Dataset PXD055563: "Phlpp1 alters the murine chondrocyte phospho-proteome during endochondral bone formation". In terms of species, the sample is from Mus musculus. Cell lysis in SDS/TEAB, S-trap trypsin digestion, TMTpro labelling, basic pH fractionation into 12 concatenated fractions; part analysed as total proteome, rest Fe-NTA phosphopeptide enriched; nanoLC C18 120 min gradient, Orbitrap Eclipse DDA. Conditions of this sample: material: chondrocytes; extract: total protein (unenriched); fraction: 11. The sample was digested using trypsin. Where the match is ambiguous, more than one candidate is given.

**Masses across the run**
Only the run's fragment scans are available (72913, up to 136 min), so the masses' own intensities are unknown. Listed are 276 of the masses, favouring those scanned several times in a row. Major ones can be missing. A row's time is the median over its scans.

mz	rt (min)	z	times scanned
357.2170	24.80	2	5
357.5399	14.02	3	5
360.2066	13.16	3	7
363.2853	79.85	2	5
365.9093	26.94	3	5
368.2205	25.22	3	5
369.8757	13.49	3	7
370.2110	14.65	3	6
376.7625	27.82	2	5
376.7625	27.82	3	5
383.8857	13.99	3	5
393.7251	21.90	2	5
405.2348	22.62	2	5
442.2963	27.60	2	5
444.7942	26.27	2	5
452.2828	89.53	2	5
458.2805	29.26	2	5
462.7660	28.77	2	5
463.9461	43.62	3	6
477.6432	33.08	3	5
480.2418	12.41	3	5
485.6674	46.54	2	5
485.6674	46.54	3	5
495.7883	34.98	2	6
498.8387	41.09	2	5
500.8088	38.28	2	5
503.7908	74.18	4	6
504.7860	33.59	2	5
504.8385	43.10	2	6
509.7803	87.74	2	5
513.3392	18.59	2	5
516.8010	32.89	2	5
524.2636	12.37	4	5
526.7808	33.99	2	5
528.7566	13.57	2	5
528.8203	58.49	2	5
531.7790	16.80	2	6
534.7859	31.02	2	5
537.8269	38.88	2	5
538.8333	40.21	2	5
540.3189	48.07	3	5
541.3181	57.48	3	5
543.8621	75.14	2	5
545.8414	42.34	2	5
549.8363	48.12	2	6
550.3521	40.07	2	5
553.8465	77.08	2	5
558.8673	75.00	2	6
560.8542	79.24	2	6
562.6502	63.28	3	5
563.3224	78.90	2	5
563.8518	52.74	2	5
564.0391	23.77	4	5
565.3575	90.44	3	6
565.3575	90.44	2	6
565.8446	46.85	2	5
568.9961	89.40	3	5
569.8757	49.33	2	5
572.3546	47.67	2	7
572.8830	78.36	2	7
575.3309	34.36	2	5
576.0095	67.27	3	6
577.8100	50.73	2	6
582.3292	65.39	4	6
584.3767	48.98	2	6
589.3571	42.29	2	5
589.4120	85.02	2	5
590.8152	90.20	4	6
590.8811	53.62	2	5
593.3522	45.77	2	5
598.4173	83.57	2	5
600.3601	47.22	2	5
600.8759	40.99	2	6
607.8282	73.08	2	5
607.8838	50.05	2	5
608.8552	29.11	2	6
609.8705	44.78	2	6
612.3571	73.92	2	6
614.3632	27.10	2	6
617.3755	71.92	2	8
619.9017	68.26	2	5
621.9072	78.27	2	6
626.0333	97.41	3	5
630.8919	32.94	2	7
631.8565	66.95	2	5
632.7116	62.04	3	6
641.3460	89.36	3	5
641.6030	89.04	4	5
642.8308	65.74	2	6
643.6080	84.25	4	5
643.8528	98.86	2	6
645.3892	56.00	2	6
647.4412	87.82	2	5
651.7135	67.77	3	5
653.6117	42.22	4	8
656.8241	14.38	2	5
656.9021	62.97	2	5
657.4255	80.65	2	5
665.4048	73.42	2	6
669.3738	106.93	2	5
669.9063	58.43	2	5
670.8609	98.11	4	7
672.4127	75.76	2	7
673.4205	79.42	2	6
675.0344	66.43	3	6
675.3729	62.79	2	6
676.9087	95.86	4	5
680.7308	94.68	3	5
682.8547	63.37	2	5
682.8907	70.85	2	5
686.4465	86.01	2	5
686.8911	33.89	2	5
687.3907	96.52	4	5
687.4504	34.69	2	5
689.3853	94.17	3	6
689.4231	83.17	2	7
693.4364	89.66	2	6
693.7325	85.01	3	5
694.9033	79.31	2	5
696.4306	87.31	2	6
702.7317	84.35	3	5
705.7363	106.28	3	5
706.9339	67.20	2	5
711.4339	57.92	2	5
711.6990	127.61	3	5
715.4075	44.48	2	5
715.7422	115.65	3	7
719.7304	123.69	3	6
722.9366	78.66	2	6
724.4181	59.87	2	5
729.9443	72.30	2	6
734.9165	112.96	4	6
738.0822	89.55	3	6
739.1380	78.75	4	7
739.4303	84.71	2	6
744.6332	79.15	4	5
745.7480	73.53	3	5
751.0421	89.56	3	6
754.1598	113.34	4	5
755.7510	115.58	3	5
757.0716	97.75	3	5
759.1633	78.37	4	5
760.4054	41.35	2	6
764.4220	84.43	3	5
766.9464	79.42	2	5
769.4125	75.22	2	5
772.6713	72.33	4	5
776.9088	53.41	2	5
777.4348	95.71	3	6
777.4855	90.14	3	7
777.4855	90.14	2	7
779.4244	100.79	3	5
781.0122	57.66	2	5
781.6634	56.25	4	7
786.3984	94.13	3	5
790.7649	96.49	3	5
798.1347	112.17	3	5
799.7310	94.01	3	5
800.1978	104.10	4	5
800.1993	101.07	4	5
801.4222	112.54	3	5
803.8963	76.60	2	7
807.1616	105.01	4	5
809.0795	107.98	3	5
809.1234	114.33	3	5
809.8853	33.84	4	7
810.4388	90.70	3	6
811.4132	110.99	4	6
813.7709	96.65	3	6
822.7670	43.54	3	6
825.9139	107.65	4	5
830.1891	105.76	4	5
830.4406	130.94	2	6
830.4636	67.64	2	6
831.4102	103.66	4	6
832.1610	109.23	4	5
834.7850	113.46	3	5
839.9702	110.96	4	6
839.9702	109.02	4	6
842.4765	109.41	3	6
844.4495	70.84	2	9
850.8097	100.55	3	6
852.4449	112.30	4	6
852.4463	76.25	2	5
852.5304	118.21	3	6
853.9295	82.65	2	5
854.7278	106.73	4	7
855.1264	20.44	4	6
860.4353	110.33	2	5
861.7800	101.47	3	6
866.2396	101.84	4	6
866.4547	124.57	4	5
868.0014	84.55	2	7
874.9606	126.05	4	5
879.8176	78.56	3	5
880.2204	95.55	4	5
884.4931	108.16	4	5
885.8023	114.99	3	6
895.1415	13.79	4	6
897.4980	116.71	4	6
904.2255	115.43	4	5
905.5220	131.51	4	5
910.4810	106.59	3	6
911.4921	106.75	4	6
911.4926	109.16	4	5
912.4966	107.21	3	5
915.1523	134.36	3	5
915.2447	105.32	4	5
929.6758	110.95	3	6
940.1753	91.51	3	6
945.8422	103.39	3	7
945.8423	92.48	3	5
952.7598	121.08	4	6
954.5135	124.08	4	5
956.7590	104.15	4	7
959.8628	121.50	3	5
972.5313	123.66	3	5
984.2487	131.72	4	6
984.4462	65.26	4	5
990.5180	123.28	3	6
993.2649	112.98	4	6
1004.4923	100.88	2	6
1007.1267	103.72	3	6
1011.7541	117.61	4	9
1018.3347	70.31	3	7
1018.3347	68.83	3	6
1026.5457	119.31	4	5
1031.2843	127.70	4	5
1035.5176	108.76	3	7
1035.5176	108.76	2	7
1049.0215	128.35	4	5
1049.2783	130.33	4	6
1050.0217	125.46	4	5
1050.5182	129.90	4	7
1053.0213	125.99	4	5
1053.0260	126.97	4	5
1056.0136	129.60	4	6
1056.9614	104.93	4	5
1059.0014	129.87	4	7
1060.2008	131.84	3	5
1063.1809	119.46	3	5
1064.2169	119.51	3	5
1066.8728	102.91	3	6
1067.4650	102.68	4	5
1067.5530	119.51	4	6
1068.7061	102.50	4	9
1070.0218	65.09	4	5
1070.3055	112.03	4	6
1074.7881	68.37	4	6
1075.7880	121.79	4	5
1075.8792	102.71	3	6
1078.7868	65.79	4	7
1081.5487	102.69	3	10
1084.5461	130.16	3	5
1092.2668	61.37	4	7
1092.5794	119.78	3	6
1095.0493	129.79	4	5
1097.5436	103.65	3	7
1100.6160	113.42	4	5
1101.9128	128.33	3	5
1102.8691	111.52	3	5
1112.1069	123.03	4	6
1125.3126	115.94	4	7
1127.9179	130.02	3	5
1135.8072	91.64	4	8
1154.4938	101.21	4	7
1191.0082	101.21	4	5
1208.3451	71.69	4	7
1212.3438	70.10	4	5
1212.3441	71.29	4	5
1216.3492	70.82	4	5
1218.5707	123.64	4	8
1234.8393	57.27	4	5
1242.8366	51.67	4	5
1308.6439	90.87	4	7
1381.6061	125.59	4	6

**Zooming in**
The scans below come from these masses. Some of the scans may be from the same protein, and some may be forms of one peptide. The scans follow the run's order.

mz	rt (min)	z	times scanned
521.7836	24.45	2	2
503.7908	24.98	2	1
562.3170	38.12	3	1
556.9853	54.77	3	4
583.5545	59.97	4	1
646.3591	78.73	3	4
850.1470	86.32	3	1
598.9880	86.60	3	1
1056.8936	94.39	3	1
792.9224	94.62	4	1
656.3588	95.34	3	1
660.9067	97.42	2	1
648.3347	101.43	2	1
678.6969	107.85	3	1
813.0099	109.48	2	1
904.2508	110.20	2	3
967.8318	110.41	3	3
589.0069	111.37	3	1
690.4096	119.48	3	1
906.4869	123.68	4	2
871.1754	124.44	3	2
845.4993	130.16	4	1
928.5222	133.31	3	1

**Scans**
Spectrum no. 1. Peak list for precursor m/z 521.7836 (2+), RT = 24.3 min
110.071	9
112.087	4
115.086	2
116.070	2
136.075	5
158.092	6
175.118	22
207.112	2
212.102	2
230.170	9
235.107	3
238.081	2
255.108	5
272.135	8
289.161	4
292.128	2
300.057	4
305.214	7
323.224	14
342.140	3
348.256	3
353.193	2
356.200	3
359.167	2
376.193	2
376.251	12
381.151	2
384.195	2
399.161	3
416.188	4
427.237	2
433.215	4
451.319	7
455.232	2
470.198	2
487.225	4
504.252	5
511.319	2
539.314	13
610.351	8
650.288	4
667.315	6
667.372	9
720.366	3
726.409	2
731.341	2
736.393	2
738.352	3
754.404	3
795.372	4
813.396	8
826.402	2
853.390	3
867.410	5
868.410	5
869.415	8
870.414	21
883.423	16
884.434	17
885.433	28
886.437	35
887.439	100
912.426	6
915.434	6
Marked peaks:
175.12	y1 +R
289.16	y2 +N
376.19	y3 +S
433.22	y4 +G
504.25	y5 +A
667.32	y6 +Y
376.25	b1 +[TMTpro]-A
539.31	b2 +Y
610.35	b3 +A
667.37	b4 +G
754.40	b5 +S
158.09	y1-NH3
272.14	y2-NH3
359.17	y3-NH3
416.19	y4-NH3
487.23	y5-NH3
650.29	y6-NH3
736.39	b5-H2O
348.26	a1
511.32	a2
726.41	a5
292.13	YAG internal
112.09	imm(R-NH3)
136.08	imm(Y)
305.21	intact tag
Interpretation: [TMTpro]-AYAGSNR
Probability correct: 99%
Other possibilities: none found
Source protein: 26S proteasome non-ATPase regulatory subunit 2 (Psmd2, Q8VDM4)

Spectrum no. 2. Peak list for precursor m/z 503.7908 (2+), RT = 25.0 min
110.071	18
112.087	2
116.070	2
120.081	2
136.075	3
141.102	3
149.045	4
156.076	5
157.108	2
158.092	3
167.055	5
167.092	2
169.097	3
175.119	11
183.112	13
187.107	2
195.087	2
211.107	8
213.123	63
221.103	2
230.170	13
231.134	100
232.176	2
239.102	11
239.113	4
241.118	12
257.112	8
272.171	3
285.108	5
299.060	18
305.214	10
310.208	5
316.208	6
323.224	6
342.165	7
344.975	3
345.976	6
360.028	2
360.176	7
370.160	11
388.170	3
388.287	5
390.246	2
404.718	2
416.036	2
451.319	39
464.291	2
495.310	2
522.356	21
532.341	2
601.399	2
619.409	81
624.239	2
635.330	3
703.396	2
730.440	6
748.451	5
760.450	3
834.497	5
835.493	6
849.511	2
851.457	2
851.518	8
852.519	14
Marked peaks: -
Interpretation: unidentified

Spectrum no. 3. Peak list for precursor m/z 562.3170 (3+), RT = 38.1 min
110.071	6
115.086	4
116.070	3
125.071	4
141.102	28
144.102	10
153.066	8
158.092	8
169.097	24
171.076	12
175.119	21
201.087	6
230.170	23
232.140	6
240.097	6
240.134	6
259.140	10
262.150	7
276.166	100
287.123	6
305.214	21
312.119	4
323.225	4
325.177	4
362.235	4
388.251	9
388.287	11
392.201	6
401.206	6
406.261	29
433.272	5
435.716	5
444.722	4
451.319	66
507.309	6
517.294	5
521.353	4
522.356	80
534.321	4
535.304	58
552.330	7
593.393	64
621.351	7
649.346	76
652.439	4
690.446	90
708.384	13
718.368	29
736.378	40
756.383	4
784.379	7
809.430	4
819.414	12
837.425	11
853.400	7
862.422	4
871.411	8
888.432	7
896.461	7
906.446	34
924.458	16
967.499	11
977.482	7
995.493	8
Marked peaks:
451.32	y1 +K[TMTpro]
522.36	y2 +A
593.39	y3 +A
690.45	y4 +P
406.26	b1 +[TMTpro]-T
535.30	b2 +E
649.35	b3 +N
736.38	b4 +S
837.43	b5 +T
924.46	b6 +S
995.49	b7 +A
517.29	b2-H2O
718.37	b4-H2O
819.41	b5-H2O
906.45	b6-H2O
977.48	b7-H2O
507.31	a2
621.35	a3
708.38	a4
809.43	a5
896.46	a6
967.50	a7
141.10	AP-CO internal
169.10	AP internal
240.13	APA internal
305.21	intact tag
Interpretation: [TMTpro]-TENSTSAPAAK[TMTpro]
Probability correct: 99%
Other possibilities: none found
Source protein: Histone H1.0 (H1-0, P10922)

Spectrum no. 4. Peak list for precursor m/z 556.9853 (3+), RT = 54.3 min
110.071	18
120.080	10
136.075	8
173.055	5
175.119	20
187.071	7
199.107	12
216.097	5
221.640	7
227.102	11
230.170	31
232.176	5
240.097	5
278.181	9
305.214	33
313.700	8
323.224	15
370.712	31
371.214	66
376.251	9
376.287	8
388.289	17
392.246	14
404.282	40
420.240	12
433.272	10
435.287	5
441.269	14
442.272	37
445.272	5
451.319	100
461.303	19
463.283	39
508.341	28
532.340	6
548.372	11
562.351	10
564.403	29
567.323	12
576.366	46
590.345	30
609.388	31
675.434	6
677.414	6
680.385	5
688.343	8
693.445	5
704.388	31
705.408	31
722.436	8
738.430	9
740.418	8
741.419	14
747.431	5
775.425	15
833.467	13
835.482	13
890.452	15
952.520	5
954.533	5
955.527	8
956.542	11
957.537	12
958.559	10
Marked peaks:
451.32	y1 +K[TMTpro]
564.40	y2 +I
404.28	b1 +[TMTpro]-V
461.30	b2 +G
590.35	b3 +E
704.39	b4 +N
775.43	b5 +A
890.45	b6 +D
675.43	y3-NH3
376.29	a1
562.35	a3
747.43	a5
305.21	intact tag
Interpretation: [TMTpro]-VGENADSQIK[TMTpro]
Probability correct: 99%
Other possibilities: none found
Source protein: Histone H1.0 (H1-0, P10922)

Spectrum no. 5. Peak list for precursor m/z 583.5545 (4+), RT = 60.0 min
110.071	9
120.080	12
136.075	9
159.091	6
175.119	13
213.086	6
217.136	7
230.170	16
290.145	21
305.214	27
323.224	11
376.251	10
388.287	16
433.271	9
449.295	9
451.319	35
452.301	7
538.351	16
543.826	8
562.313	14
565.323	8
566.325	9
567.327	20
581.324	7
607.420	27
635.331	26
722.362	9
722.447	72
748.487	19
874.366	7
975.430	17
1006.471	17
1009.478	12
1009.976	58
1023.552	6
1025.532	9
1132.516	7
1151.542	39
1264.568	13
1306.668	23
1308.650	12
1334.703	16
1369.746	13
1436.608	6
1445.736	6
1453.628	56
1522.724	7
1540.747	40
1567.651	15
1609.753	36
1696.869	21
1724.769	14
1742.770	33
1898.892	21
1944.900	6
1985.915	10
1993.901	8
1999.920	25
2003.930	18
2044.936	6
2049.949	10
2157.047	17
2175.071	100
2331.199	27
Marked peaks:
451.32	y1 +K[TMTpro]
607.42	y2 +R
722.45	y3 +D
1023.55	y5 +WD
1306.67	y8 +PGE
1696.87	y11 +SFR
376.25	b1 +[TMTpro]-A
433.27	b2 +G
635.33	b4 +SD
722.36	b5 +S
1025.53	b7 +FR
1308.65	b10 +PGE
1609.75	b12 +WD
1724.77	b13 +D
1445.74	y9-NH3
2331.20	precursor
120.08	imm(F)
159.09	imm(W)
305.21	intact tag
Interpretation: [TMTpro]-AGSDSFRPGEWDDRK[TMTpro]
Probability correct: 99%
Other possibilities: none found
Source protein: Protein lifeguard 3 (Tmbim1, Q8BJZ3)

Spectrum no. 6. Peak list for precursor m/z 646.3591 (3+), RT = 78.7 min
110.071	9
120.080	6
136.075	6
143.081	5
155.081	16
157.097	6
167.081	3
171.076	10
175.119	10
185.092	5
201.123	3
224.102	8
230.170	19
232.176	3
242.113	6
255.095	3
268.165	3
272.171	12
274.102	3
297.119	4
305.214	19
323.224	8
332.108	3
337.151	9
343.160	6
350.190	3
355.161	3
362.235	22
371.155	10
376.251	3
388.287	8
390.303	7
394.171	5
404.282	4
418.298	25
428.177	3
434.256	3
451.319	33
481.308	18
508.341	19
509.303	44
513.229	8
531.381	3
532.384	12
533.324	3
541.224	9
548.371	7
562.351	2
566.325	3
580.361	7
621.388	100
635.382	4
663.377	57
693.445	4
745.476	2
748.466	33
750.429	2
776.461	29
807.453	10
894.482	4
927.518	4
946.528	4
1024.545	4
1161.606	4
Marked peaks: -
Interpretation: unassigned

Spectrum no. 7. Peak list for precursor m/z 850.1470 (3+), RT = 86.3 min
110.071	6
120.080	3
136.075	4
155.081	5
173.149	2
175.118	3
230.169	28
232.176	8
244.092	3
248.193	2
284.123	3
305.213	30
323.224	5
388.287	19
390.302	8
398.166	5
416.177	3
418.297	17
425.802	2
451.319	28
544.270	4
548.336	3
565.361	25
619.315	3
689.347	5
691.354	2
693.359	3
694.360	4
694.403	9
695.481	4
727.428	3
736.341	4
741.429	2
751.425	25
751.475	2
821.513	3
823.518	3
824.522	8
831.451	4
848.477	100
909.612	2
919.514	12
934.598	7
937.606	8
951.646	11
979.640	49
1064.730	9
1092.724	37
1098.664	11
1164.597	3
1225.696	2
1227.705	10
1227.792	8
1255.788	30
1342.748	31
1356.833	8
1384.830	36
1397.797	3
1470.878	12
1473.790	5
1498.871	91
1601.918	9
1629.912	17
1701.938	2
Marked peaks:
451.32	y1 +K[TMTpro]
565.36	y2 +N
694.40	y3 +E
751.43	y4 +G
848.48	y5 +P
919.51	y6 +A
1164.60	y8 +NM
418.30	b1 +[TMTpro]-L
425.80	b2^2 +K[TMTpro]
979.64	b3 +E
1092.72	b4 +I
1255.79	b5 +Y
1384.83	b6 +E
1498.87	b7 +N
1629.91	b8 +M
548.34	y2-NH3
831.45	y5-NH3
741.43	b7-NH3^2
390.30	a1
951.65	a3
1064.73	a4
1227.79	a5
1356.83	a6
1470.88	a7
1601.92	a8
155.08	PG internal
244.09	EN internal
284.12	PGE internal
398.17	PGEN internal
136.08	imm(Y)
305.21	intact tag
Interpretation: [TMTpro]-LK[TMTpro]EIYENMAPGENK[TMTpro]
Probability correct: 99%
Other possibilities: none found
Source protein: 26S proteasome non-ATPase regulatory subunit 2 (Psmd2, Q8VDM4)

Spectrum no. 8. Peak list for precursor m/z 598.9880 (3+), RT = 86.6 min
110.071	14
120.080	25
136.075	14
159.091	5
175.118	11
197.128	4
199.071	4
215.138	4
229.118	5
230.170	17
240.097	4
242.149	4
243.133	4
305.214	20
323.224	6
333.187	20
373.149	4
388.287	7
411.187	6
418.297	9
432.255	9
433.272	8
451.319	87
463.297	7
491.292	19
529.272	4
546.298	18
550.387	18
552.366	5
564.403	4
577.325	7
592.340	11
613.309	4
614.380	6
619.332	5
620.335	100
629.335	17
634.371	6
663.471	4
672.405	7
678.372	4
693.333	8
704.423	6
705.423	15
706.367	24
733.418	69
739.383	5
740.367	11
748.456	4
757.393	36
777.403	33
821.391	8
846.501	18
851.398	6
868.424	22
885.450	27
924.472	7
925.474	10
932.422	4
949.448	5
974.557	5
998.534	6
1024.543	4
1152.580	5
Marked peaks:
175.12	y1 +R
333.19	y3 +GT
432.26	y4 +V
546.30	y5 +N
693.33	y6 +M[Oxidation]
821.39	y7 +Q
949.45	y8 +Q
491.29	b1 +[TMTpro]-W
620.34	b2 +E
733.42	b3 +L
846.50	b4 +L
974.56	b5 +Q
529.27	y5-NH3
629.34	y6-CH4SO
757.39	y7-CH4SO
885.45	y8-CH4SO
932.42	y8-NH3
998.53	y9-CH4SO
463.30	a1
592.34	a2
705.42	a3
159.09	imm(W)
305.21	intact tag
Interpretation: [TMTpro]-WELLQQM[Oxidation]NVGTR
Probability correct: 99%
Other possibilities: none found
Source protein: Keratin, type II cytoskeletal 2 epidermal (KRT2, P35908, Homo sapiens) (or a close relative), a common contaminant

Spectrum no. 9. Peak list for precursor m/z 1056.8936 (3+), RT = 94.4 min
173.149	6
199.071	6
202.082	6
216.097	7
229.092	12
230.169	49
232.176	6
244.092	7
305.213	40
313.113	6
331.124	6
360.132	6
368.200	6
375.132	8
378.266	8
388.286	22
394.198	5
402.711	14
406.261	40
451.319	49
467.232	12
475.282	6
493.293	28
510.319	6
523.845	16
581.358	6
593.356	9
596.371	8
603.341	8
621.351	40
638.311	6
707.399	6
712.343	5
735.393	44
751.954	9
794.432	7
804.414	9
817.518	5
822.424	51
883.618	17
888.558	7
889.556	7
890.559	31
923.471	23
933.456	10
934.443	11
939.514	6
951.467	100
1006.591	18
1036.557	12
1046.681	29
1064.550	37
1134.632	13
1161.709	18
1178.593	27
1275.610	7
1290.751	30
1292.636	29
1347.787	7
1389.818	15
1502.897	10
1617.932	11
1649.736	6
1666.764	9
Marked peaks:
451.32	y1 +K[TMTpro]
883.62	y2 +K[TMTpro]
1046.68	y3 +Y
523.85	y3^2
1161.71	y4 +D
581.36	y4^2
1290.75	y5 +E
1389.82	y6 +V
1502.90	y7 +L
751.95	y7^2
1617.93	y8 +D
406.26	b1 +[TMTpro]-T
493.29	b2 +S
621.35	b3 +Q
735.39	b4 +N
822.42	b5 +S
951.47	b6 +E
1064.55	b7 +L
1178.59	b8 +N
1292.64	b9 +N
1666.76	b12 +MQD
475.28	b2-H2O
603.34	b3-H2O
804.41	b5-H2O
933.46	b6-H2O
934.44	b6-NH3
1275.61	b9-NH3
1649.74	b12-NH3
378.27	a1
593.36	a3
707.40	a4
794.43	a5
923.47	a6
1036.56	a7
202.08	NS internal
216.10	SQ internal
229.09	NN internal
244.09	QD internal
313.11	NSE-H2O internal
331.12	NSE internal
360.13	NNM internal
375.13	MQD internal
596.37	YK[TMTpro] internal
305.21	intact tag
Interpretation: [TMTpro]-TSQNSELNNMQDLVEDYK[TMTpro]K[TMTpro]
Probability correct: 99%
Other possibilities: none found
Source protein: Keratin, type II cytoskeletal 2 epidermal (KRT2, P35908, Homo sapiens) (or a close relative), a common contaminant

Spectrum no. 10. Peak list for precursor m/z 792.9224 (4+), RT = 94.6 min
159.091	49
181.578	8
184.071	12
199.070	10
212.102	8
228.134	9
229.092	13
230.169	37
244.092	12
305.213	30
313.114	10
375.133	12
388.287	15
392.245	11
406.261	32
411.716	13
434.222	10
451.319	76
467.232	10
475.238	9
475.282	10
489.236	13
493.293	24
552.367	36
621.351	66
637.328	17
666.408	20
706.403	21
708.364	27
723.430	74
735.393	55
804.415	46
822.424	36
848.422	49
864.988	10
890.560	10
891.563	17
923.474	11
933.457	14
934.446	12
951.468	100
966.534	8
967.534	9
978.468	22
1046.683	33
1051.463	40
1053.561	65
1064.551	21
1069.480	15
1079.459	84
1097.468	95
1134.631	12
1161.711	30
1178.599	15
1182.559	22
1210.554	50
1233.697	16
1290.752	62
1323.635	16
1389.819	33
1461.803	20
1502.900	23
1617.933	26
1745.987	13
Same neutral mass as scan 9, in a different charge state and at about the same time. Shared peaks include that scan's b8, y1, y3, y4, y5, y6, y7 and y8.
Marked peaks:
451.32	y1 +K[TMTpro]
1046.68	y3 +YK[TMTpro]
1161.71	y4 +D
1290.75	y5 +E
1389.82	y6 +V
1502.90	y7 +L
1617.93	y8 +D
1745.99	y9 +Q
406.26	b1 +[TMTpro]-T
493.29	b2 +S
621.35	b3 +Q
735.39	b4 +N
822.42	b5 +S
951.47	b6 +E
1064.55	b7 +L
1178.60	b8 +N
864.99	y9-NH3^2
475.28	b2-H2O
804.42	b5-H2O
933.46	b6-H2O
934.45	b6-NH3
923.47	a6
228.13	LN internal
229.09	NN internal
244.09	QD internal
375.13	MQD internal
305.21	intact tag
Interpretation: [TMTpro]-TSQNSELNNMQDLVEDYK[TMTpro]K[TMTpro]
Probability correct: 99%
Other possibilities: none found
Source protein: Keratin, type II cytoskeletal 2 epidermal (KRT2, P35908, Homo sapiens) (or a close relative), a common contaminant

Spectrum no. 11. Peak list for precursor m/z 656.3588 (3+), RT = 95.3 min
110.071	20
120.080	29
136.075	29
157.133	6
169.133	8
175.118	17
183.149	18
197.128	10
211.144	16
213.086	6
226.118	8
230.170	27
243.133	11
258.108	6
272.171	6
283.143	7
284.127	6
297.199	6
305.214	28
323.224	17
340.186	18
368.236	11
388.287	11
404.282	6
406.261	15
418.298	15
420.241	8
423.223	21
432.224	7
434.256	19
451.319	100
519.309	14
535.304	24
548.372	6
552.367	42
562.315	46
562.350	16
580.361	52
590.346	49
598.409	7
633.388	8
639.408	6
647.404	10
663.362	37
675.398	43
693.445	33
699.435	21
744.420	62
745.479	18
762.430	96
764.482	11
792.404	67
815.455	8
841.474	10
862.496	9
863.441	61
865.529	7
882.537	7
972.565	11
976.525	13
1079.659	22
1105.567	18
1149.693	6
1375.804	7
Marked peaks:
451.32	y1 +K[TMTpro]
552.37	y2 +T
699.44	y3 +F
862.50	y4 +Y
406.26	b1 +[TMTpro]-T
535.30	b2 +E
663.36	b3 +Q
792.40	b4 +E
863.44	b5 +A
976.53	b6 +L
1105.57	b7 +E
120.08	imm(F)
136.08	imm(Y)
305.21	intact tag
Interpretation: [TMTpro]-TEQEALEYFTK[TMTpro]
Probability correct: 99%
Other possibilities: none found
Source protein: Phosphatidylinositol 4,5-bisphosphate 3-kinase catalytic subunit alpha isoform (Pik3ca, P42337)
Probable co-eluting peptide: [TMTpro]-EQISPLETALEK[TMTpro]/3 at m/z 656.05, with b2 562.32, y2 580.36, b3 675.40, y3 693.45, b4 762.43, y4 764.48, y5 865.53, b6 972.57

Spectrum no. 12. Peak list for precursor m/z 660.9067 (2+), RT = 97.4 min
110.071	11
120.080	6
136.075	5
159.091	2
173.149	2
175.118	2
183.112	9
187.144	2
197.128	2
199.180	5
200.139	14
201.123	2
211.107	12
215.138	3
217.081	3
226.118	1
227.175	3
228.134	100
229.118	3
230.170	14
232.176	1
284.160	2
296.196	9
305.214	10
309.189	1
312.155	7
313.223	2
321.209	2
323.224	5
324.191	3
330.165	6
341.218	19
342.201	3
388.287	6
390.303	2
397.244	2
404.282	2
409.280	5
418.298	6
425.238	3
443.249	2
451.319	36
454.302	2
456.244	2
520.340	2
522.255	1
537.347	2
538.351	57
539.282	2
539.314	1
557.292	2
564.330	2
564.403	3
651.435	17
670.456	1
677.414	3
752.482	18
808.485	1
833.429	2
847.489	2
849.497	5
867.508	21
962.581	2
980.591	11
Marked peaks:
451.32	y1 +K[TMTpro]
538.35	y2 +S
651.44	y3 +L
752.48	y4 +T
867.51	y5 +D
980.59	y6 +L
228.13	b2 +LN
341.22	b3 +I
454.30	b4 +L
520.34	y2-H2O
849.50	y5-H2O
962.58	y6-H2O
211.11	b2-NH3
324.19	b3-NH3
200.14	a2
313.22	a3
183.11	LS-H2O internal
187.14	TL-CO internal
197.13	TL-H2O internal
199.18	IL-CO internal
201.12	LS internal
215.14	TL internal
217.08	DT internal
227.18	IL internal
229.12	LD internal
312.16	LDT-H2O internal
330.17	LDT internal
342.20	ILD internal
443.25	ILDT internal
456.24	NILD internal
305.21	intact tag
Interpretation: LNILDTLSK[TMTpro]
Probability correct: 99%
Other possibilities: none found
Source protein: 26S proteasome non-ATPase regulatory subunit 2 (Psmd2, Q8VDM4)

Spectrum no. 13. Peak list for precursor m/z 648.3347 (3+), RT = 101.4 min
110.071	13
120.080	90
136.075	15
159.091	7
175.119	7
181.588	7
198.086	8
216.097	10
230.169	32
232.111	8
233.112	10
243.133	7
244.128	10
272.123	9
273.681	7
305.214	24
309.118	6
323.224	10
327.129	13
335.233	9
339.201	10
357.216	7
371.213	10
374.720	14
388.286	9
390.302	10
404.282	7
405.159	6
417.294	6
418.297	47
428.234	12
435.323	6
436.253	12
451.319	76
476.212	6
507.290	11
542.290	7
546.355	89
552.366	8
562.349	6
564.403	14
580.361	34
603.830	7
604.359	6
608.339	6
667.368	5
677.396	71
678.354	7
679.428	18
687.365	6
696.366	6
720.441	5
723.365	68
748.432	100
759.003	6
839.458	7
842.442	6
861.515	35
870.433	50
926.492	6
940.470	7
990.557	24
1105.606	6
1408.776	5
Marked peaks:
451.32	y1 +K[TMTpro]
580.36	y2 +E
679.43	y3 +V
839.46	y4 +C[Carbamidomethyl]
926.49	y5 +S
436.25	b1 +[TMTpro]-M
507.29	b2 +A
608.34	b3 +T
723.37	b4 +D
870.43	b5 +F
562.35	y2-H2O
842.44	a5
120.08	imm(F)
305.21	intact tag
Interpretation: [TMTpro]-MATDFFSC[Carbamidomethyl]VEK[TMTpro]
Probability correct: 99%
Other possibilities: none found
Source protein: Autophagy-related protein 2 homolog B (Atg2b, Q80XK6)

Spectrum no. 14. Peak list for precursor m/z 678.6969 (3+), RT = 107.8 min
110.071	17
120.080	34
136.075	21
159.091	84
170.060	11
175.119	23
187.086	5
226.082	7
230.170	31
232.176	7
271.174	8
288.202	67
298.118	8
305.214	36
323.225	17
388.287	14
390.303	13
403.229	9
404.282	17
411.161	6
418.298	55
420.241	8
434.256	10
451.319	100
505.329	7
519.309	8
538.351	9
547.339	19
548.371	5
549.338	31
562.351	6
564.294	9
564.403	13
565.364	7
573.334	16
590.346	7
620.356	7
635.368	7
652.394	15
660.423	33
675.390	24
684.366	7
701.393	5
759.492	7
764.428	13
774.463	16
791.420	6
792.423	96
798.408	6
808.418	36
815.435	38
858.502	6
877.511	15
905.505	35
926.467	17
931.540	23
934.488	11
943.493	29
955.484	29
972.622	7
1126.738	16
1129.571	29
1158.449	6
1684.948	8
Marked peaks:
175.12	y1 +R
288.20	y2 +L
403.23	y3 +D
573.33	y5 +GL
701.39	y6 +Q
815.44	y7 +N
943.49	y8 +Q
1129.57	y9 +W
418.30	b1 +[TMTpro]-I
549.34	b2 +M
792.42	b4 +EN
905.51	b5 +I
271.17	y2-NH3
684.37	y6-NH3
798.41	y7-NH3
926.47	y8-NH3
390.30	a1
764.43	a4
877.51	a5
159.09	imm(W)
305.21	intact tag
Interpretation: [TMTpro]-IMENIWQNQGLDLR
Probability correct: 99%
Other possibilities: none found
Source protein: Phosphatidylinositol 4,5-bisphosphate 3-kinase catalytic subunit alpha isoform (Pik3ca, P42337)

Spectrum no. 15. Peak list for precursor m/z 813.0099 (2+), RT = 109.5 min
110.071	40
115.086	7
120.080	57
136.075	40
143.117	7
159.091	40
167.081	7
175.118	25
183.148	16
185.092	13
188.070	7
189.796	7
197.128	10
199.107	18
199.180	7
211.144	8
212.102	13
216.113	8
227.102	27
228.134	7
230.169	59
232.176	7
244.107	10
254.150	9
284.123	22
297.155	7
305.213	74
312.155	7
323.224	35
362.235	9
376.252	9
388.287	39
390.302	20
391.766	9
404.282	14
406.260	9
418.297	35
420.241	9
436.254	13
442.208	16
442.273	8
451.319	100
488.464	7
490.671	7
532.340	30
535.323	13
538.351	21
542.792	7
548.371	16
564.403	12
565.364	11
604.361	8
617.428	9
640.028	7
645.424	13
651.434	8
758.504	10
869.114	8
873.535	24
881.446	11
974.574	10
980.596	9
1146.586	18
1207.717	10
Compared with scan 12, this peptide measures about 304.21 Da heavier. Shared peaks include scan 12's y1, y2, y3 and y6. Shifted by that mass: that scan's b2 to 532.34, b3 to 645.42, b4 to 758.50.
Marked peaks:
451.32	y1 +K[TMTpro]
538.35	y2 +S
651.43	y3 +L
980.60	y6 +LDT
1207.72	y8 +NI
604.36	y8^2
418.30	b1 +[TMTpro]-L
532.34	b2 +N
645.42	b3 +I
758.50	b4 +L
873.54	b5 +D
974.57	b6 +T
390.30	a1
617.43	a3
305.21	intact tag
Interpretation: [TMTpro]-LNILDTLSK[TMTpro]
Probability correct: 99%
Other possibilities: none found
Source protein: 26S proteasome non-ATPase regulatory subunit 2 (Psmd2, Q8VDM4)

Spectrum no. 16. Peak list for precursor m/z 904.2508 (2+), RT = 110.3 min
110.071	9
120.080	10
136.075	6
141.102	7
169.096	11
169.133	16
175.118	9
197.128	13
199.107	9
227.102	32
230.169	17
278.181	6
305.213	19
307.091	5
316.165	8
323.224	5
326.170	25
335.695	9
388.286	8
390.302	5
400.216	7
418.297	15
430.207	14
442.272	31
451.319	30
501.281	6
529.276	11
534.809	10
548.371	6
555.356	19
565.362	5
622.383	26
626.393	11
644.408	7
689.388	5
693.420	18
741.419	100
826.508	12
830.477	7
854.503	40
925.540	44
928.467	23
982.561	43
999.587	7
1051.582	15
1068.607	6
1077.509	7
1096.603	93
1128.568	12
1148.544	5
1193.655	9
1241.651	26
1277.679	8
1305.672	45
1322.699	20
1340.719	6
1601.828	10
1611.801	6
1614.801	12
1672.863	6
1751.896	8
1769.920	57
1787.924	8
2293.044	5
Marked peaks: -
Interpretation: no confident match

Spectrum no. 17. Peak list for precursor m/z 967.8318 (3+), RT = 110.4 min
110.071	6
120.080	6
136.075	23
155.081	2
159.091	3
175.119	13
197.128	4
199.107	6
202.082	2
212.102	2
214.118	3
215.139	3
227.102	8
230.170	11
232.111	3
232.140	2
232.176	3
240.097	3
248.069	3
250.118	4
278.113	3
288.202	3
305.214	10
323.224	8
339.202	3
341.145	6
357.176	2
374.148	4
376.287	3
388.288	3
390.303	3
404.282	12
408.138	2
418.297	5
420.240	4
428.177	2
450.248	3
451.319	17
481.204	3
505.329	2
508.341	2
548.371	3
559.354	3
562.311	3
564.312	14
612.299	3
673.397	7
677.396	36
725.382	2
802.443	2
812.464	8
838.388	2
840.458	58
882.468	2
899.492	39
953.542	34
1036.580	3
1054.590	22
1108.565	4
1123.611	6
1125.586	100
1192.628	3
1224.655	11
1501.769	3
Marked peaks:
175.12	y1 +R
288.20	y2 +L
559.35	y5 +SAL
673.40	y6 +N
802.44	y7 +E
899.49	y8 +P
450.25	y8^2
1125.59	y10 +PE
1224.66	y11 +V
1501.77	y13 +NY
404.28	b1 +[TMTpro]-V
564.31	b2 +C[Carbamidomethyl]
677.40	b3 +L
840.46	b4 +Y
953.54	b5 +L
1054.59	b6 +T
882.47	y8-NH3
1108.57	y10-NH3
1036.58	b6-H2O
1123.61	b7-H2O
376.29	a1
812.46	a4
197.13	VP internal
199.11	PE-CO internal
202.08	NS internal
214.12	VN internal
215.14	LT internal
227.10	PE internal
248.07	SC[Carbamidomethyl] internal
250.12	NY-CO internal
278.11	NY internal
341.15	PEN internal
374.15	C[Carbamidomethyl]VN internal
428.18	PENS internal
612.30	PENSAL internal
136.08	imm(Y)
305.21	intact tag
Interpretation: [TMTpro]-VC[Carbamidomethyl]LYLTSC[Carbamidomethyl]VNYVPEPENSALLR
Probability correct: 99%
Other possibilities: none found
Source protein: 26S proteasome non-ATPase regulatory subunit 2 (Psmd2, Q8VDM4)

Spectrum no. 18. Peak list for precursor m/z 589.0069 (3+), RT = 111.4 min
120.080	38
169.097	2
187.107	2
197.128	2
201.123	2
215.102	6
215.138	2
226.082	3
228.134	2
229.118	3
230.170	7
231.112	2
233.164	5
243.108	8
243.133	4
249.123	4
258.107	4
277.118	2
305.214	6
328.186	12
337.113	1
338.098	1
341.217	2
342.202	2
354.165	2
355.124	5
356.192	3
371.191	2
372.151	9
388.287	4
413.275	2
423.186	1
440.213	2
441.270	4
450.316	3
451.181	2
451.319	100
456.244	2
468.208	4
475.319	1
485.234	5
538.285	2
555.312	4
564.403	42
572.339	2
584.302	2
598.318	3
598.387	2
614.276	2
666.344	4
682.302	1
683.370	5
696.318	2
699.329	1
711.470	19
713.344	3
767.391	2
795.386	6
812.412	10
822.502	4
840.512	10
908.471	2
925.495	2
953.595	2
Marked peaks:
451.32	y1 +K[TMTpro]
564.40	y2 +L
711.47	y3 +F
840.51	y4 +E
953.60	y5 +I
215.10	b2 +VD
328.19	b3 +L
441.27	b4 +L
555.31	b5 +N
683.37	b6 +Q
812.41	b7 +E
925.50	b8 +I
822.50	y4-H2O
538.29	b5-NH3
666.34	b6-NH3
795.39	b7-NH3
908.47	b8-NH3
187.11	a2
413.28	a4
201.12	DL-CO internal
215.14	EI-CO internal
228.13	LN internal
229.12	DL internal
243.11	NQ internal
243.13	EI internal
249.12	EF-CO internal
258.11	QE internal
277.12	EF internal
341.22	LLN internal
342.20	DLL internal
356.19	LNQ internal
371.19	QEI internal
372.15	NQE internal
456.24	DLLN internal
485.23	LNQE internal
120.08	imm(F)
305.21	intact tag
Interpretation: VDLLNQEIEFLK[TMTpro]
Probability correct: 99%
Other possibilities: none found
Source protein: Keratin, type II cytoskeletal 2 epidermal (KRT2, P35908, Homo sapiens) (or a close relative), a common contaminant

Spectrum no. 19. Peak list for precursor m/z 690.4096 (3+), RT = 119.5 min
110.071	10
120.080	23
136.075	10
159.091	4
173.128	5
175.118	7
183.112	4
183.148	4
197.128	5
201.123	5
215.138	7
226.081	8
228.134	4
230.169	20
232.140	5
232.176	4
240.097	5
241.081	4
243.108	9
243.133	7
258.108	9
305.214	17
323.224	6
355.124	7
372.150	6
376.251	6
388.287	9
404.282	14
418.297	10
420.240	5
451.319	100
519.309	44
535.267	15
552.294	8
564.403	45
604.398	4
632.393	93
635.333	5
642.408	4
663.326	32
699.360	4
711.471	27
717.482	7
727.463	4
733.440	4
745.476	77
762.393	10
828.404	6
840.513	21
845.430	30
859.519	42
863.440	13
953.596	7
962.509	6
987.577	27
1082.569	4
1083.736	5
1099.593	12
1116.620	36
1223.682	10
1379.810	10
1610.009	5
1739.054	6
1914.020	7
Compared with scan 18, this peptide measures about 304.21 Da heavier. The peaks in common include scan 18's y1, y2, y3, y4 and y5. Moved by the same mass: that scan's b2 to 519.31, b3 to 632.39, b4 to 745.48, b5 to 859.52, b6 to 987.58.
Marked peaks:
451.32	y1 +K[TMTpro]
564.40	y2 +L
711.47	y3 +F
840.51	y4 +E
953.60	y5 +I
404.28	b1 +[TMTpro]-V
519.31	b2 +D
632.39	b3 +L
745.48	b4 +L
859.52	b5 +N
987.58	b6 +Q
1116.62	b7 +E
727.46	b4-H2O
1099.59	b7-NH3
604.40	a3
717.48	a4
215.14	EI-CO internal
228.13	LN internal
240.10	QE-H2O internal
243.11	NQ internal
243.13	EI internal
258.11	QE internal
372.15	NQE internal
120.08	imm(F)
305.21	intact tag
Interpretation: [TMTpro]-VDLLNQEIEFLK[TMTpro]
Probability correct: 99%
Other possibilities: none found
Source protein: Keratin, type II cytoskeletal 2 epidermal (KRT2, P35908, Homo sapiens) (or a close relative), a common contaminant

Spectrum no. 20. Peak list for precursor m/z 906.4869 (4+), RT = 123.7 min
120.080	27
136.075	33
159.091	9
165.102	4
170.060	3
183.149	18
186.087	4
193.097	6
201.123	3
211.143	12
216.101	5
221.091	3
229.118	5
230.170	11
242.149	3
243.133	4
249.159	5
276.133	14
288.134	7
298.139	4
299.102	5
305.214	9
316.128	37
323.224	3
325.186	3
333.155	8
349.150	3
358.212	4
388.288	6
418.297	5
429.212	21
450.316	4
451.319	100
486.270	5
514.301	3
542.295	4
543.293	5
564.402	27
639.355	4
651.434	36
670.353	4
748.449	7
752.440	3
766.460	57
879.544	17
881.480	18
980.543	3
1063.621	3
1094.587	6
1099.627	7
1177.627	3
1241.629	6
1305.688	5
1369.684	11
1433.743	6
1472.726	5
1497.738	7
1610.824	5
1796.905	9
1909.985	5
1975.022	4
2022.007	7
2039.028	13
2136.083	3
Marked peaks:
451.32	y1 +K[TMTpro]
564.40	y2 +L
651.43	y3 +S
766.46	y4 +D
879.54	y5 +I
1099.63	y7 +GY
316.13	b2 +WE
429.21	b3 +L
542.30	b4 +L
670.35	b5 +Q
1472.73	b12
1796.91	b15 +PIN
1909.99	b16 +L
2039.03	b17 +E
2136.08	b18 +P
748.45	y4-H2O
1975.02	b17-CH4SO
2022.01	b17-NH3
288.13	a2
514.30	a4
183.15	PI-CO internal
186.09	QG internal
193.10	GY-CO internal
201.12	SL internal
211.14	PI internal
221.09	GY internal
229.12	ID internal
242.15	LQ internal
243.13	EL internal
276.13	FQ internal
325.19	PIN internal
333.16	FQG internal
349.15	QGY internal
358.21	PIF internal
486.27	PIFQ internal
543.29	PIFQG internal
120.08	imm(F)
136.08	imm(Y)
159.09	imm(W)
305.21	intact tag
Interpretation: WELLQQM[Oxidation]NVGTRPINLEPIFQGYIDSLK[TMTpro]
Probability correct: 95%
Other possibilities: none found
Source protein: Keratin, type II cytoskeletal 2 epidermal (KRT2, P35908, Homo sapiens) (or a close relative), a common contaminant

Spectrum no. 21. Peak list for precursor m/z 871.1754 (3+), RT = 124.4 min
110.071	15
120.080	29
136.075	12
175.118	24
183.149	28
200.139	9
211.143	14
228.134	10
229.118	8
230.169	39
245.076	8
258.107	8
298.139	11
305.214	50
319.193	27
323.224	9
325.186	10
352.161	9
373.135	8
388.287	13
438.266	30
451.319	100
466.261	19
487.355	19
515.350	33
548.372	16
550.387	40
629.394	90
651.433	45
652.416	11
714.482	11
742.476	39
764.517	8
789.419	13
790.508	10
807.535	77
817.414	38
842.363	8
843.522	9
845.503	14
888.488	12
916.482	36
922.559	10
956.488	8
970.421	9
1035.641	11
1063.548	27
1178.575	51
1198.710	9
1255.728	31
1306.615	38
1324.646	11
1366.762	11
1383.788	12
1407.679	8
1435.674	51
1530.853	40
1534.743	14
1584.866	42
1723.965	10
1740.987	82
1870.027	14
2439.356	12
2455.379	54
Marked peaks:
175.12	y1 +R
807.54	y4 +SLK[TMTpro]
922.56	y5 +D
1035.64	y6 +I
1198.71	y7 +Y
1255.73	y8 +G
1383.79	y9 +Q
1530.85	y10 +F
1740.99	y12 +PI
1870.03	y13 +E
515.35	b2 +[TMTpro]-PI
629.39	b3 +N
742.48	b4 +L
790.51	y4-NH3
1366.76	y9-NH3
1723.97	y12-NH3
487.36	a2
714.48	a4
120.08	imm(F)
136.08	imm(Y)
305.21	intact tag
Interpretation: [TMTpro]-PINLEPIFQGYIDSLK[TMTpro]R
Probability correct: 99%
Other possibilities: none found
Source protein: Keratin, type II cytoskeletal 2 epidermal (KRT2, P35908, Homo sapiens) (or a close relative), a common contaminant

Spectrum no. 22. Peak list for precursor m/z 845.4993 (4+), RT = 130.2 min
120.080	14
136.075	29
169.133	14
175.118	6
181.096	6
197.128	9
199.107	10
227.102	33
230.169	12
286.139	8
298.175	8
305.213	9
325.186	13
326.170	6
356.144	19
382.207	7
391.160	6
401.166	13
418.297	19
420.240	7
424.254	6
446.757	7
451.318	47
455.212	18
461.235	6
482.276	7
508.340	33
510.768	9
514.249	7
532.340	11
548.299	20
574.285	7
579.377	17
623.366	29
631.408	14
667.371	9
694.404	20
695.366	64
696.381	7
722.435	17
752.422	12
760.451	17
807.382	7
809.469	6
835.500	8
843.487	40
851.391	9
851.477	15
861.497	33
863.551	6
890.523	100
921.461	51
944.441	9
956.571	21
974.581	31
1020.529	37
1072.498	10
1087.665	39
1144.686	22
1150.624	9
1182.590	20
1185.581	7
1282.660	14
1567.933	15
Marked peaks:
451.32	y1 +K[TMTpro]
579.38	y2 +Q
694.40	y3 +D
890.52	y5 +PV
418.30	b1 +[TMTpro]-I
532.34	b2 +N
631.41	b3 +V
760.45	b4 +E
861.50	b5 +T
974.58	b6 +I
1087.67	b7 +I
1144.69	b8 +G
1567.93	b12
843.49	b5-H2O
956.57	b6-H2O
325.19	PVQ internal
356.14	PEE internal
382.21	GPVQ internal
424.25	PVQV internal
455.21	PEEV internal
305.21	intact tag
Interpretation: [TMTpro]-INVETIIGPVQVVALAPEEVIPVDQK[TMTpro]
Probability correct: 99%
Other possibilities: none found
Source protein: Origin recognition complex subunit 1 (Orc1, Q9Z1N2)
Probable co-eluting peptide: [TMTpro]-DQFPEVYVPTVFENYVADIEVDGK[TMTpro]/4 at m/z 846.19, with y2 508.34, b2 548.30, y3 623.37, b3 695.37, y4 722.44, y5 851.48, b5 921.46, b6 1020.53, y8 1150.62, b8 1282.66

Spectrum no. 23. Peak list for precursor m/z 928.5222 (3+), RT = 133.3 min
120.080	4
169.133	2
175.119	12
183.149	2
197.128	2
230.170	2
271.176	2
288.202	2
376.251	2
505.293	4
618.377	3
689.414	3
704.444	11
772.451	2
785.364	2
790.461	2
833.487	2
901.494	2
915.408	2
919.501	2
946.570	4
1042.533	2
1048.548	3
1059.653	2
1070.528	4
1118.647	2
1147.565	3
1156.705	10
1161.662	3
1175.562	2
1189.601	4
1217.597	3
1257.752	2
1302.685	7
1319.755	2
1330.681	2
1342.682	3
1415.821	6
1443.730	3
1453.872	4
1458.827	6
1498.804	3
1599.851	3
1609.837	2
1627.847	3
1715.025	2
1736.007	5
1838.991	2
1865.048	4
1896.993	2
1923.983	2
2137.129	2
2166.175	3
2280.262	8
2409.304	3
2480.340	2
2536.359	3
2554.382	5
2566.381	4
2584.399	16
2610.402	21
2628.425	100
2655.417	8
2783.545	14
Marked peaks:
175.12	y1 +R
288.20	y2 +L
704.44	y6
833.49	y7 +E
946.57	y8 +L
1059.65	y9 +I
1156.71	y10 +P
1257.75	y11 +T
1453.87	y13 +PV
1865.05	y16 +E[Cation:Na]FL
2166.18	y19 +ATE
376.25	b1 +[TMTpro]-A
505.29	b2 +E
618.38	b3 +L
689.41	b4 +A
790.46	b5 +T
919.50	b6 +E
1070.53	b7 +E[Cation:Na]
1217.60	b8 +F
1330.68	b9 +L
1627.85	b12 +PVT
2137.13	b17
271.18	y2-NH3
772.45	b5-H2O
901.49	b6-H2O
1609.84	b12-H2O
1042.53	a7
1189.60	a8
1302.69	a9
1599.85	a12
2783.55	precursor
120.08	imm(F)
Interpretation: [TMTpro]-AELATEEFLPVTPILEGFVILR with a sodium ion in place of a proton (+21.982 Da); the site is not settled
Probability correct: 90%
Other possibilities: none found
Source protein: 26S proteasome non-ATPase regulatory subunit 2 (Psmd2, Q8VDM4)

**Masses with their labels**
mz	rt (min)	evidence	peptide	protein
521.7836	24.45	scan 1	[TMTpro]-AYAGSNR	Psmd2
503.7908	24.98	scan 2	no label	-
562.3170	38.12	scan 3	[TMTpro]-TENSTSAPAAK[TMTpro]	H1-0
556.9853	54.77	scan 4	[TMTpro]-VGENADSQIK[TMTpro]	H1-0
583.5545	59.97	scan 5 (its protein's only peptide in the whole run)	[TMTpro]-AGSDSFRPGEWDDRK[TMTpro]	Tmbim1 (rests on one peptide)
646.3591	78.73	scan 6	no label	-
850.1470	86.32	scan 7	[TMTpro]-LK[TMTpro]EIYENMAPGENK[TMTpro]	Psmd2
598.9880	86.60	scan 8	[TMTpro]-WELLQQM[Oxidation]NVGTR	KRT2 of Homo sapiens (or a close relative), a contaminant
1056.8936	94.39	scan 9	[TMTpro]-TSQNSELNNMQDLVEDYK[TMTpro]K[TMTpro]	KRT2 of Homo sapiens (or a close relative), a contaminant
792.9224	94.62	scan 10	[TMTpro]-TSQNSELNNMQDLVEDYK[TMTpro]K[TMTpro]	KRT2 of Homo sapiens (or a close relative), a contaminant
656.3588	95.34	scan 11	[TMTpro]-TEQEALEYFTK[TMTpro]	Pik3ca
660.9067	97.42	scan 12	LNILDTLSK[TMTpro]	Psmd2
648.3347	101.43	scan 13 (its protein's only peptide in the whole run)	[TMTpro]-MATDFFSC[Carbamidomethyl]VEK[TMTpro]	Atg2b (rests on one peptide)
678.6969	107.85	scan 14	[TMTpro]-IMENIWQNQGLDLR	Pik3ca
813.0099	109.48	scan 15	[TMTpro]-LNILDTLSK[TMTpro]	Psmd2
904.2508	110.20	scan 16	no label	-
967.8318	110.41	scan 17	[TMTpro]-VC[Carbamidomethyl]LYLTSC[Carbamidomethyl]VNYVPEPENSALLR	Psmd2
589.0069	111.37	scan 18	VDLLNQEIEFLK[TMTpro]	KRT2 of Homo sapiens (or a close relative), a contaminant
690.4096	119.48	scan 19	[TMTpro]-VDLLNQEIEFLK[TMTpro]	KRT2 of Homo sapiens (or a close relative), a contaminant
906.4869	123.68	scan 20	WELLQQM[Oxidation]NVGTRPINLEPIFQGYIDSLK[TMTpro]	KRT2 of Homo sapiens (or a close relative), a contaminant
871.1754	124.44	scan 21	[TMTpro]-PINLEPIFQGYIDSLK[TMTpro]R	KRT2 of Homo sapiens (or a close relative), a contaminant
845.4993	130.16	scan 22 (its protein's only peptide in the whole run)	[TMTpro]-INVETIIGPVQVVALAPEEVIPVDQK[TMTpro]	Orc1 (rests on one peptide)
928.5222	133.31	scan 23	[TMTpro]-AELATEEFLPVTPILEGFVILR with a sodium ion in place of a proton (+21.982 Da); the site is not settled	Psmd2

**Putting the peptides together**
- Scans 1, 7, 12, 15, 17 and 23: 5 peptides of 26S proteasome non-ATPase regulatory subunit 2 (Psmd2, Q8VDM4). These scans cover residues 106-119, 229-250, 488-494, 704-712 and 880-901 of its 908 residues.
- Scans 3 and 4: 2 peptides of Histone H1.0 (H1-0, P10922). These scans cover residues 2-12 and 60-69 of its 194 residues.
- Scans 8, 9, 10, 18, 19, 20 and 21: 5 peptides of Keratin, type II cytoskeletal 2 epidermal (KRT2, P35908, Homo sapiens), a common contaminant. These scans cover residues 210-238, 248-266 and 303-314 of its 639 residues.
- Scans 11 and 14: 2 peptides of Phosphatidylinositol 4,5-bisphosphate 3-kinase catalytic subunit alpha isoform (Pik3ca, P42337). These scans cover residues 819-832 and 1031-1041 of its 1068 residues.